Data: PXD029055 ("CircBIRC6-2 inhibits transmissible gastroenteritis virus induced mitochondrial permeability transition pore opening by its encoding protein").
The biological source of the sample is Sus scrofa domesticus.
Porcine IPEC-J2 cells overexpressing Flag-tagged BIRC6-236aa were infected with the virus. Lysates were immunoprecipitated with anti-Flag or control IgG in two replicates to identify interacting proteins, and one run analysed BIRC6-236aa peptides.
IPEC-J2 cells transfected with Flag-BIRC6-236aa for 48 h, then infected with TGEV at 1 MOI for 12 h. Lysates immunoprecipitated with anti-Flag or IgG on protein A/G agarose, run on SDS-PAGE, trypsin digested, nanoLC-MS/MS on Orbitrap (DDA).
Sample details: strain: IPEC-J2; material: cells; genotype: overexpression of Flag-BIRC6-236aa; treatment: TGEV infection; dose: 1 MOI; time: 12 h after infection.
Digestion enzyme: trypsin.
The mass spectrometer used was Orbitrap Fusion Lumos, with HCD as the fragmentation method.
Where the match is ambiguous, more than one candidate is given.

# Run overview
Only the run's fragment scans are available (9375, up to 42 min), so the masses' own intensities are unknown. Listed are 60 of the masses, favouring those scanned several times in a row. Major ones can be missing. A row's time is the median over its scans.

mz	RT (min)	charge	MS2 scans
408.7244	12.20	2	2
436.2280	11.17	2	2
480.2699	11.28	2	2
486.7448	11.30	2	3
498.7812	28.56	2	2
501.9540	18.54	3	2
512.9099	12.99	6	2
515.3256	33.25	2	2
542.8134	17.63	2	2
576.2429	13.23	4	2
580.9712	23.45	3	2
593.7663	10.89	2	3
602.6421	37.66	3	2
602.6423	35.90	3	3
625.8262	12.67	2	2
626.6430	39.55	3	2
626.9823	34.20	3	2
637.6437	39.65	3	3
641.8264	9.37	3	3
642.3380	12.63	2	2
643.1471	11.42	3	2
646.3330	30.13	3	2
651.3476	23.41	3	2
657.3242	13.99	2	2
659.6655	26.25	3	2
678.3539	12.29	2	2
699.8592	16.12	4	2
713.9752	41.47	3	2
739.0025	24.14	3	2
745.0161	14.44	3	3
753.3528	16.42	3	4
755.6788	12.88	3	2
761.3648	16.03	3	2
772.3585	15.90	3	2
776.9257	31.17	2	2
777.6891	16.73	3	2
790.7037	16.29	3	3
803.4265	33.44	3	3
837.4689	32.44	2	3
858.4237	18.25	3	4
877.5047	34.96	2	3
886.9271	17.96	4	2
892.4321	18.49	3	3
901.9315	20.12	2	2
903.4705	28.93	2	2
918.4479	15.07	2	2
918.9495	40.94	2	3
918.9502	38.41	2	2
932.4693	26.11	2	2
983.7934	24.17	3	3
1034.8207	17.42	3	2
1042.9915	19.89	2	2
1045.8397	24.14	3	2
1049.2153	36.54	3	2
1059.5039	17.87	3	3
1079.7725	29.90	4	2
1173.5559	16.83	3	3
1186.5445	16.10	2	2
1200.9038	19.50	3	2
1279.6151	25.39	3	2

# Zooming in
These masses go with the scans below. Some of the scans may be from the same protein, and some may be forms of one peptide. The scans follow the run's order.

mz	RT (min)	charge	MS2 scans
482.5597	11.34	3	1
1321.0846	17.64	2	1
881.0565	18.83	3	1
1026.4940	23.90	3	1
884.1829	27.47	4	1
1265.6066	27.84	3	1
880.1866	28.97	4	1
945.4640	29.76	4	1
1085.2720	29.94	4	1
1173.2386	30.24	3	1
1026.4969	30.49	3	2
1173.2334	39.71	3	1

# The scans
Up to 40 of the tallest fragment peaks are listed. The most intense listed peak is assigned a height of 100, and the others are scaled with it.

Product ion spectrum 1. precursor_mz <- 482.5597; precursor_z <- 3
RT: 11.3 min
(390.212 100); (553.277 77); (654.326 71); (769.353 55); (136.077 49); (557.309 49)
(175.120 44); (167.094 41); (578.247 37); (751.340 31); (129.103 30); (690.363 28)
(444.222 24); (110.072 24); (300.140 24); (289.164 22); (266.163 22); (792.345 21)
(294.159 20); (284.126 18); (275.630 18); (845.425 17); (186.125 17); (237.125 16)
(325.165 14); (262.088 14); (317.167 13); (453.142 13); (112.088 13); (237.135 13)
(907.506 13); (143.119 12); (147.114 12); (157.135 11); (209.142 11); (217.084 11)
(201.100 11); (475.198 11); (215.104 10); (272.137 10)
Candidate: [Carbamidomethyl]-MKTC[Carbamidomethyl]VDTYTNR
Est. probability: 0.45
Close rivals: M[Carbamidomethyl]KTC[Carbamidomethyl]VDTYTNR (0.20); MK[Carbamidomethyl]TC[Carbamidomethyl]VDTYTNR (0.10); none of these (0.25)
These differ only in where the modification sits.
From: Dual E2 ubiquitin-conjugating enzyme/E3 ubiquitin-protein ligase BIRC6 (A0A4X1TAP8), if the peptide is right
Interpreted peaks for the first candidate: 175.120 -> y1, 289.164 -> y2, 390.212 -> y3, 553.277 -> y4, 654.326 -> y5, 769.353 -> y6, 317.167 -> b2, 578.247 -> b4, 792.345 -> b6, 272.137 -> y2-17, 751.340 -> y6-18, 300.140 -> b2-17, 201.100 -> b3-17(2+), 215.104 -> int(VD), 217.084 -> int(DT), 262.088 -> int(TC[Carbamidomethyl]), 112.088 -> Imm-R-17, 136.077 -> Imm-Y

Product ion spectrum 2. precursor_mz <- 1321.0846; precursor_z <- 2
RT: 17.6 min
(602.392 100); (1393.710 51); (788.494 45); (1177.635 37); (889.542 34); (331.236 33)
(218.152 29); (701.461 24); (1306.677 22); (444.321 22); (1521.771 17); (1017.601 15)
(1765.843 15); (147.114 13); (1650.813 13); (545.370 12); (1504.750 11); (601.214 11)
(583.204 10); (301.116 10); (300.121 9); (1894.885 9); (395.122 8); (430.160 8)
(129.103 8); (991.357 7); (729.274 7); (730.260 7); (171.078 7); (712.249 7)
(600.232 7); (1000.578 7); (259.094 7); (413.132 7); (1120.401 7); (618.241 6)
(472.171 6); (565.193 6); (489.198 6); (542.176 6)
Candidate: STENGEEEDEQSEC[Carbamidomethyl]QTSVGTLLAK
Est. probability: 0.99
From: Dual E2 ubiquitin-conjugating enzyme/E3 ubiquitin-protein ligase BIRC6 (A0A4X1TAP8)
Interpreted peaks: 147.114 -> y1, 218.152 -> y2, 331.236 -> y3, 444.321 -> y4, 545.370 -> y5, 602.392 -> y6, 701.461 -> y7, 788.494 -> y8, 889.542 -> y9, 1017.601 -> y10, 1177.635 -> y11, 1306.677 -> y12, 1393.710 -> y13, 1521.771 -> y14, 1650.813 -> y15, 1765.843 -> y16, 1894.885 -> y17, 489.198 -> b5, 618.241 -> b6, 991.357 -> b9, 1120.401 -> b10, 129.103 -> y1-18, 1000.578 -> y10-17, 1504.750 -> y14-17, 171.078 -> b2-18, 300.121 -> b3-18, 472.171 -> b5-17, 600.232 -> b6-18, 601.214 -> b6-17, 729.274 -> b7-18, 730.260 -> b7-17, 259.094 -> int(EE), 301.116 -> int(ENG), 430.160 -> int(ENGE)

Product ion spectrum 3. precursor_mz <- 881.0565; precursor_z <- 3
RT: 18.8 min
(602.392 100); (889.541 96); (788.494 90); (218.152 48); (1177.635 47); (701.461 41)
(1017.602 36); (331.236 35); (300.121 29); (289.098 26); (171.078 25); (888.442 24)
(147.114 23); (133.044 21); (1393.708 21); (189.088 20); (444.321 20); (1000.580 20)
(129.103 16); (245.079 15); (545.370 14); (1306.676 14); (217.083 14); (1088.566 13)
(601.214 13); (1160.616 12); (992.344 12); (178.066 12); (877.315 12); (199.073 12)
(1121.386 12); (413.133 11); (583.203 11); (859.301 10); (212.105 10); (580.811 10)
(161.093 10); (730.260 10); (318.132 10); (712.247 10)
The same neutral mass as scan 2, in a different charge state. Shared peaks include scan 2's y6, y7, y8, y9, y10, y11, y12 and y13.
Candidate: STENGEEEDEQSEC[Carbamidomethyl]QTSVGTLLAK
Est. probability: 0.99
From: Dual E2 ubiquitin-conjugating enzyme/E3 ubiquitin-protein ligase BIRC6 (A0A4X1TAP8)
Interpreted peaks: 147.114 -> y1, 218.152 -> y2, 331.236 -> y3, 444.321 -> y4, 545.370 -> y5, 602.392 -> y6, 701.461 -> y7, 788.494 -> y8, 889.541 -> y9, 1017.602 -> y10, 1177.635 -> y11, 1306.676 -> y12, 1393.708 -> y13, 189.088 -> b2, 318.132 -> b3, 129.103 -> y1-18, 1000.580 -> y10-17, 1160.616 -> y11-17, 580.811 -> y11-17(2+), 171.078 -> b2-18, 300.121 -> b3-18, 601.214 -> b6-17, 730.260 -> b7-17, 859.301 -> b8-17, 161.093 -> a2, 199.073 -> int(SE-18), 217.083 -> int(SE), 245.079 -> int(ED), 289.098 -> int(C[Carbamidomethyl]Q), 133.044 -> Imm-C(cam)

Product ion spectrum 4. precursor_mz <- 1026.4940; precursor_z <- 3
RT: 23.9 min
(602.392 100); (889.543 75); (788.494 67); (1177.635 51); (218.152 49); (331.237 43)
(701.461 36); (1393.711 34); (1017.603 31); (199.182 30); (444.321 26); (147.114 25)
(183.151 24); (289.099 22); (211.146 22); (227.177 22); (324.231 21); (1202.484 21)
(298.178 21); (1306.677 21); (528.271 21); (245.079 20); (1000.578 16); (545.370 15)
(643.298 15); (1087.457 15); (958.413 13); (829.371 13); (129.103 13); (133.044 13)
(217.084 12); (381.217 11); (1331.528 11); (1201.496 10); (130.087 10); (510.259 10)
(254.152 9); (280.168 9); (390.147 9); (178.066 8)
Relative to scan 2, the neutral mass is about 436.31 Da heavier. Recurring here: scan 2's y6, y7, y8, y9, y10, y11, y12 and y13.
Candidate: LLPLSTENGEEEDEQSEC[Carbamidomethyl]QTSVGTLLAK
Est. probability: 0.99
From: Dual E2 ubiquitin-conjugating enzyme/E3 ubiquitin-protein ligase BIRC6 (A0A4X1TAP8)
Interpreted peaks: 147.114 -> y1, 218.152 -> y2, 331.237 -> y3, 444.321 -> y4, 545.370 -> y5, 602.392 -> y6, 701.461 -> y7, 788.494 -> y8, 889.543 -> y9, 1017.603 -> y10, 1177.635 -> y11, 1306.677 -> y12, 1393.711 -> y13, 227.177 -> b2, 324.231 -> b3, 129.103 -> y1-18, 130.087 -> y1-17, 1000.578 -> y10-17, 199.182 -> a2, 183.151 -> int(LP-28), 211.146 -> int(LP), 217.084 -> int(SE), 245.079 -> int(ED), 280.168 -> int(PLS-18), 289.099 -> int(C[Carbamidomethyl]Q), 298.178 -> int(PLS), 390.147 -> int(C[Carbamidomethyl]QT), 528.271 -> int(PLSTE), 133.044 -> Imm-C(cam)

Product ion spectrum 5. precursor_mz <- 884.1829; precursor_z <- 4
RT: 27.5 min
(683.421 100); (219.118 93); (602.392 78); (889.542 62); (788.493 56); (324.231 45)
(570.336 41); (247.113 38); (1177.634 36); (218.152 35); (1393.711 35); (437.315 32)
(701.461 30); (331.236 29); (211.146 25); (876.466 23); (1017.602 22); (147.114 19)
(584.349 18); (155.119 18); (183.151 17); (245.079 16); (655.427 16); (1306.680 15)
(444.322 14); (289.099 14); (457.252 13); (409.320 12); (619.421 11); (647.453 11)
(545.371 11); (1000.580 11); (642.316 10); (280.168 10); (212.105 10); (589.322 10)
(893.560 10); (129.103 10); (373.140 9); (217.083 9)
Against scan 4, this peptide measures about 456.24 Da heavier. Recurring here: scan 4's y6, y7, y8, y9, y10, y11, y12 and y13. Moved by the same mass: scan 4's b2 to 683.421 (b6 here).
Candidate: M[Oxidation]VPLLLPLSTENGEEEDEQSEC[Carbamidomethyl]QTSVGTLLAK
Est. probability: 0.99
From: Dual E2 ubiquitin-conjugating enzyme/E3 ubiquitin-protein ligase BIRC6 (A0A4X1TAP8)
Interpreted peaks: 147.114 -> y1, 218.152 -> y2, 331.236 -> y3, 444.322 -> y4, 545.371 -> y5, 602.392 -> y6, 701.461 -> y7, 788.493 -> y8, 889.542 -> y9, 1017.602 -> y10, 1177.634 -> y11, 589.322 -> y11(2+), 1306.680 -> y12, 1393.711 -> y13, 247.113 -> b2, 457.252 -> b4, 570.336 -> b5, 683.421 -> b6, 893.560 -> b8, 129.103 -> y1-18, 1000.580 -> y10-17, 280.168 -> b3-64, 619.421 -> b6-64, 219.118 -> a2, 655.427 -> a6, 183.151 -> int(PL-28), 211.146 -> int(PL), 217.083 -> int(SE), 245.079 -> int(ED), 289.099 -> int(C[Carbamidomethyl]Q), 324.231 -> int(PLL), 373.140 -> int(DEQ), 437.315 -> int(PLLL), 642.316 -> int(PLSTEN), 647.453 -> int(PLLLPL)

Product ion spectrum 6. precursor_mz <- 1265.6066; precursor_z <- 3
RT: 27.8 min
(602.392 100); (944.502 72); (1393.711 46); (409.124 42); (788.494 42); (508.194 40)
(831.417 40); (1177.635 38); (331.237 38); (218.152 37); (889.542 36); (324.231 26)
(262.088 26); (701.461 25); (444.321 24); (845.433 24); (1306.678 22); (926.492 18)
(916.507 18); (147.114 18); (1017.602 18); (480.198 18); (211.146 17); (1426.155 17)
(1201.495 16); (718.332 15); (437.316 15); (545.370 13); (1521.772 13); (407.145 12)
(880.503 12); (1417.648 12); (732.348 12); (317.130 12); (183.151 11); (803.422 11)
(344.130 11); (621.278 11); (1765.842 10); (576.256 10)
Against scan 5, this peptide measures about 261.10 Da heavier. The peaks in common include scan 5's y6, y7, y8, y9, y10, y11, y12 and y13. Shifted by that mass: scan 5's b4 to 718.332 (b6 here), b5 to 831.417 (b7 here), b6 to 944.502 (b8 here).
Candidate: TC[Carbamidomethyl]M[Oxidation]VPLLLPLSTENGEEEDEQSEC[Carbamidomethyl]QTSVGTLLAK
Est. probability: 0.99
From: Dual E2 ubiquitin-conjugating enzyme/E3 ubiquitin-protein ligase BIRC6 (A0A4X1TAP8)
Interpreted peaks: 147.114 -> y1, 218.152 -> y2, 331.237 -> y3, 444.321 -> y4, 545.370 -> y5, 602.392 -> y6, 701.461 -> y7, 788.494 -> y8, 889.542 -> y9, 1017.602 -> y10, 1177.635 -> y11, 1306.678 -> y12, 1393.711 -> y13, 1521.772 -> y14, 1765.842 -> y16, 1426.155 -> y26(2+), 262.088 -> b2, 409.124 -> b3, 508.194 -> b4, 718.332 -> b6, 831.417 -> b7, 944.502 -> b8, 1417.648 -> y26-17(2+), 880.503 -> b8-64, 926.492 -> b8-18, 480.198 -> a4, 803.422 -> a7, 916.507 -> a8, 183.151 -> int(PL-28), 211.146 -> int(PL), 324.231 -> int(PLL), 407.145 -> int(C[Carbamidomethyl]M[Oxidation]V), 437.316 -> int(PLLL)

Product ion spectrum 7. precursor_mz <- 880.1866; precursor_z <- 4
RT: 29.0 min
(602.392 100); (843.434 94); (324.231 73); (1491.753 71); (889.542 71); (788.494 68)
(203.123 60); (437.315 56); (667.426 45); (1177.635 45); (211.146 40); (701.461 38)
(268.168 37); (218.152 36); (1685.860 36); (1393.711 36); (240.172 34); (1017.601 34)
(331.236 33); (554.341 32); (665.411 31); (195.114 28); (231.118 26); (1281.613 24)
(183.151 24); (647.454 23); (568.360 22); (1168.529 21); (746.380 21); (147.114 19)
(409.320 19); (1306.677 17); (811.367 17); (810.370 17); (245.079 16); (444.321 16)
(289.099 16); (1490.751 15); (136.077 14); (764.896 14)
Relative to scan 5, the neutral mass is about 15.99 Da lighter. The peaks in common include that scan's y6, y7, y8, y9, y10, y11, y12 and y13. Moved by the same mass: that scan's b5 to 554.341, b6 to 667.426.
Candidate: MVPLLLPLSTENGEEEDEQSEC[Carbamidomethyl]QTSVGTLLAK
Est. probability: 0.90
From: Dual E2 ubiquitin-conjugating enzyme/E3 ubiquitin-protein ligase BIRC6 (A0A4X1TAP8)
Interpreted peaks: 147.114 -> y1, 218.152 -> y2, 331.236 -> y3, 444.321 -> y4, 602.392 -> y6, 701.461 -> y7, 788.494 -> y8, 889.542 -> y9, 1017.601 -> y10, 1177.635 -> y11, 1306.677 -> y12, 1393.711 -> y13, 231.118 -> b2, 554.341 -> b5, 667.426 -> b6, 203.123 -> a2, 183.151 -> int(PL-28), 211.146 -> int(PL), 245.079 -> int(ED), 289.099 -> int(C[Carbamidomethyl]Q), 324.231 -> int(PLL), 437.315 -> int(PLLL), 647.454 -> int(PLLLPL)

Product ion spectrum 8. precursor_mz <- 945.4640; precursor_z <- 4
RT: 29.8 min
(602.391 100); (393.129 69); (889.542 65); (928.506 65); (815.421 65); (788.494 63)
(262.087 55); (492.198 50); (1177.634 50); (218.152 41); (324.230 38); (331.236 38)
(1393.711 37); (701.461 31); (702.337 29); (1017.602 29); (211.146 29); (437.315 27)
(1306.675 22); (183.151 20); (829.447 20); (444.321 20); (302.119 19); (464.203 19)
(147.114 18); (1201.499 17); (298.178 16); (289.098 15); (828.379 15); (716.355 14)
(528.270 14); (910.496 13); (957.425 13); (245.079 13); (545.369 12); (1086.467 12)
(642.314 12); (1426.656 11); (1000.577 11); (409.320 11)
Relative to scan 6, this peptide measures about 15.97 Da lighter. The peaks in common include that scan's y6, y7, y8, y9, y10, y11, y12 and y13.
Candidate: TC[Carbamidomethyl]MVPLLLPLSTENGEEEDEQSEC[Carbamidomethyl]QTSVGTLLAK
Est. probability: 0.90
From: Dual E2 ubiquitin-conjugating enzyme/E3 ubiquitin-protein ligase BIRC6 (A0A4X1TAP8)
Interpreted peaks: 147.114 -> y1, 218.152 -> y2, 331.236 -> y3, 444.321 -> y4, 545.369 -> y5, 602.391 -> y6, 701.461 -> y7, 788.494 -> y8, 889.542 -> y9, 1017.602 -> y10, 1177.634 -> y11, 1306.675 -> y12, 1393.711 -> y13, 262.087 -> b2, 393.129 -> b3, 492.198 -> b4, 702.337 -> b6, 815.421 -> b7, 928.506 -> b8, 1000.577 -> y10-17, 910.496 -> b8-18, 464.203 -> a4, 183.151 -> int(PL-28), 211.146 -> int(PL), 245.079 -> int(ED), 289.098 -> int(C[Carbamidomethyl]Q), 298.178 -> int(PLS), 324.230 -> int(PLL), 437.315 -> int(PLLL), 528.270 -> int(PLSTE), 642.314 -> int(PLSTEN)

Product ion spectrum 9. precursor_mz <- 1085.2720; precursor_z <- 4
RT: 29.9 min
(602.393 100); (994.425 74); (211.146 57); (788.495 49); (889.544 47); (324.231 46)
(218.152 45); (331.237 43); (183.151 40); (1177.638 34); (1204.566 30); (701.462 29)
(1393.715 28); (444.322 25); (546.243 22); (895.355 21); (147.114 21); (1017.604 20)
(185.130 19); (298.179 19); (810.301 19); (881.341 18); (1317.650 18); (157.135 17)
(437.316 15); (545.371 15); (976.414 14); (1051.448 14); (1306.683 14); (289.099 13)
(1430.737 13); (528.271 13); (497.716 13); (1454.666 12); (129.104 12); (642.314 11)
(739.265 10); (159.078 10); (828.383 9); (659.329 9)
Candidate: unknown

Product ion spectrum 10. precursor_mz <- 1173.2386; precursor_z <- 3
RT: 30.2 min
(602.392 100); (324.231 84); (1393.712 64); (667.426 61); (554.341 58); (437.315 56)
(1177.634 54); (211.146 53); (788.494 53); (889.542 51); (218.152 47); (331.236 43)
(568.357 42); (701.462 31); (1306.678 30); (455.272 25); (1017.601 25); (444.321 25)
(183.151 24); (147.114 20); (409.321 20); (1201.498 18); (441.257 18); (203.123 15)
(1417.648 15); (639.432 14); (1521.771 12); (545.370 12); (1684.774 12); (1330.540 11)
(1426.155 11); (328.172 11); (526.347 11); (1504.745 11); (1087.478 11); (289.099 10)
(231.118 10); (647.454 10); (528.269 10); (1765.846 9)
Same neutral mass as scan 7, in a different charge state. Shared peaks include that scan's y6, y7, y8, y9, y10, y11, y12 and y13.
Candidate: MVPLLLPLSTENGEEEDEQSEC[Carbamidomethyl]QTSVGTLLAK
Est. probability: 0.99
From: Dual E2 ubiquitin-conjugating enzyme/E3 ubiquitin-protein ligase BIRC6 (A0A4X1TAP8)
Interpreted peaks: 147.114 -> y1, 218.152 -> y2, 331.236 -> y3, 444.321 -> y4, 545.370 -> y5, 602.392 -> y6, 701.462 -> y7, 788.494 -> y8, 889.542 -> y9, 1017.601 -> y10, 1177.634 -> y11, 1306.678 -> y12, 1393.712 -> y13, 1521.771 -> y14, 1765.846 -> y16, 1426.155 -> y26(2+), 231.118 -> b2, 328.172 -> b3, 441.257 -> b4, 554.341 -> b5, 667.426 -> b6, 1504.745 -> y14-17, 1417.648 -> y26-17(2+), 203.123 -> a2, 526.347 -> a5, 639.432 -> a6, 183.151 -> int(PL-28), 211.146 -> int(PL), 289.099 -> int(C[Carbamidomethyl]Q), 324.231 -> int(PLL), 437.315 -> int(PLLL), 528.269 -> int(PLSTE), 647.454 -> int(PLLLPL)

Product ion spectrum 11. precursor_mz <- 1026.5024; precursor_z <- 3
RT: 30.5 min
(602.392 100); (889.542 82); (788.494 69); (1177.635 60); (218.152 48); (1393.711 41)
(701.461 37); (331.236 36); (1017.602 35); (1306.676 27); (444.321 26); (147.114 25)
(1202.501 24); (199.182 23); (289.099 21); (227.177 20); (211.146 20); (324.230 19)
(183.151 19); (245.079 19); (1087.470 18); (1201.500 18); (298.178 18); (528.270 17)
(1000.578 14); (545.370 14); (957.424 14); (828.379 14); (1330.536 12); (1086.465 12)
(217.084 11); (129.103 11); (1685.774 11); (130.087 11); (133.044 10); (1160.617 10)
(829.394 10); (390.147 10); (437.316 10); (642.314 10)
Same precursor as scan 4, but 7 min later. Recurring here: scan 4's y6, y7, y8, y9, y10, y11, y12 and y13.
Candidate: LLPLSTENGEEEDEQSEC[Carbamidomethyl]QTSVGTLLAK
Est. probability: 0.99
From: Dual E2 ubiquitin-conjugating enzyme/E3 ubiquitin-protein ligase BIRC6 (A0A4X1TAP8)
Interpreted peaks: 147.114 -> y1, 218.152 -> y2, 331.236 -> y3, 444.321 -> y4, 545.370 -> y5, 602.392 -> y6, 701.461 -> y7, 788.494 -> y8, 889.542 -> y9, 1017.602 -> y10, 1177.635 -> y11, 1306.676 -> y12, 1393.711 -> y13, 227.177 -> b2, 324.230 -> b3, 437.316 -> b4, 129.103 -> y1-18, 130.087 -> y1-17, 1000.578 -> y10-17, 1160.617 -> y11-17, 199.182 -> a2, 183.151 -> int(LP-28), 211.146 -> int(LP), 217.084 -> int(SE), 245.079 -> int(ED), 289.099 -> int(C[Carbamidomethyl]Q), 298.178 -> int(PLS), 390.147 -> int(C[Carbamidomethyl]QT), 528.270 -> int(PLSTE), 642.314 -> int(PLSTEN), 133.044 -> Imm-C(cam)

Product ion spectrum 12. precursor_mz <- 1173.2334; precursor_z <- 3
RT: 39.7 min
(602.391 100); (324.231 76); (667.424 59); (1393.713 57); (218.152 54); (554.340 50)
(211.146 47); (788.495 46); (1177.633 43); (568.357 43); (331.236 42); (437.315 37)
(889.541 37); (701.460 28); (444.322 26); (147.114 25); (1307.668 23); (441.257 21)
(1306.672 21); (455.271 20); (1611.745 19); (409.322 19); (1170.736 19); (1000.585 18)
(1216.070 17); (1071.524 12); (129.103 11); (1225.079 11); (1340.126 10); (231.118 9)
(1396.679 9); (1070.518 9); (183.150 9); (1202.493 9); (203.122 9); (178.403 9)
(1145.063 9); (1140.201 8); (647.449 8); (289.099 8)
Same precursor as scan 10, but 9 min later. Shared peaks include that scan's y4, y6, y7, y8, y9, y11, y12 and y13.
Candidate: MVPLLLPLSTENGEEEDEQSEC[Carbamidomethyl]QTSVGTLLAK
Est. probability: 0.90
From: Dual E2 ubiquitin-conjugating enzyme/E3 ubiquitin-protein ligase BIRC6 (A0A4X1TAP8)
Interpreted peaks: 147.114 -> y1, 218.152 -> y2, 331.236 -> y3, 444.322 -> y4, 602.391 -> y6, 701.460 -> y7, 788.495 -> y8, 889.541 -> y9, 1177.633 -> y11, 1306.672 -> y12, 1393.713 -> y13, 231.118 -> b2, 441.257 -> b4, 554.340 -> b5, 667.424 -> b6, 129.103 -> y1-18, 203.122 -> a2, 183.150 -> int(PL-28), 211.146 -> int(PL), 289.099 -> int(C[Carbamidomethyl]Q), 324.231 -> int(PLL), 437.315 -> int(PLLL), 647.449 -> int(PLLLPL), 1307.668 -> y12+i

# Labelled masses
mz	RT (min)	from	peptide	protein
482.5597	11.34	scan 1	[Carbamidomethyl]-MKTC[Carbamidomethyl]VDTYTNR (only a guess)	Dual E2 ubiquitin-conjugating enzyme/E3 ubiquitin-protein ligase BIRC6 (A0A4X1TAP8), if the peptide is right
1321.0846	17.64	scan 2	STENGEEEDEQSEC[Carbamidomethyl]QTSVGTLLAK	Dual E2 ubiquitin-conjugating enzyme/E3 ubiquitin-protein ligase BIRC6 (A0A4X1TAP8)
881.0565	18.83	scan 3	STENGEEEDEQSEC[Carbamidomethyl]QTSVGTLLAK	Dual E2 ubiquitin-conjugating enzyme/E3 ubiquitin-protein ligase BIRC6 (A0A4X1TAP8)
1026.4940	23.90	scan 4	LLPLSTENGEEEDEQSEC[Carbamidomethyl]QTSVGTLLAK	Dual E2 ubiquitin-conjugating enzyme/E3 ubiquitin-protein ligase BIRC6 (A0A4X1TAP8)
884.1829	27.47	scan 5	M[Oxidation]VPLLLPLSTENGEEEDEQSEC[Carbamidomethyl]QTSVGTLLAK	Dual E2 ubiquitin-conjugating enzyme/E3 ubiquitin-protein ligase BIRC6 (A0A4X1TAP8)
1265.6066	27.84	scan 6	TC[Carbamidomethyl]M[Oxidation]VPLLLPLSTENGEEEDEQSEC[Carbamidomethyl]QTSVGTLLAK	Dual E2 ubiquitin-conjugating enzyme/E3 ubiquitin-protein ligase BIRC6 (A0A4X1TAP8)
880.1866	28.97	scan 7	MVPLLLPLSTENGEEEDEQSEC[Carbamidomethyl]QTSVGTLLAK	Dual E2 ubiquitin-conjugating enzyme/E3 ubiquitin-protein ligase BIRC6 (A0A4X1TAP8)
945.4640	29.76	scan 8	TC[Carbamidomethyl]MVPLLLPLSTENGEEEDEQSEC[Carbamidomethyl]QTSVGTLLAK	Dual E2 ubiquitin-conjugating enzyme/E3 ubiquitin-protein ligase BIRC6 (A0A4X1TAP8)
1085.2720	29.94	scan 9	not assigned	-
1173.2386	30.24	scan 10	MVPLLLPLSTENGEEEDEQSEC[Carbamidomethyl]QTSVGTLLAK	Dual E2 ubiquitin-conjugating enzyme/E3 ubiquitin-protein ligase BIRC6 (A0A4X1TAP8)
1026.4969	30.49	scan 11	LLPLSTENGEEEDEQSEC[Carbamidomethyl]QTSVGTLLAK	Dual E2 ubiquitin-conjugating enzyme/E3 ubiquitin-protein ligase BIRC6 (A0A4X1TAP8)
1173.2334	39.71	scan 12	MVPLLLPLSTENGEEEDEQSEC[Carbamidomethyl]QTSVGTLLAK	Dual E2 ubiquitin-conjugating enzyme/E3 ubiquitin-protein ligase BIRC6 (A0A4X1TAP8)

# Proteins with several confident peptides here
- Scans 2, 3, 4, 5, 6, 7, 8, 10, 11 and 12: 4 peptides of Dual E2 ubiquitin-conjugating enzyme/E3 ubiquitin-protein ligase BIRC6 (A0A4X1TAP8). These scans cover residues 4437-4470 of its 4888 residues. Scan 1 may belong here too.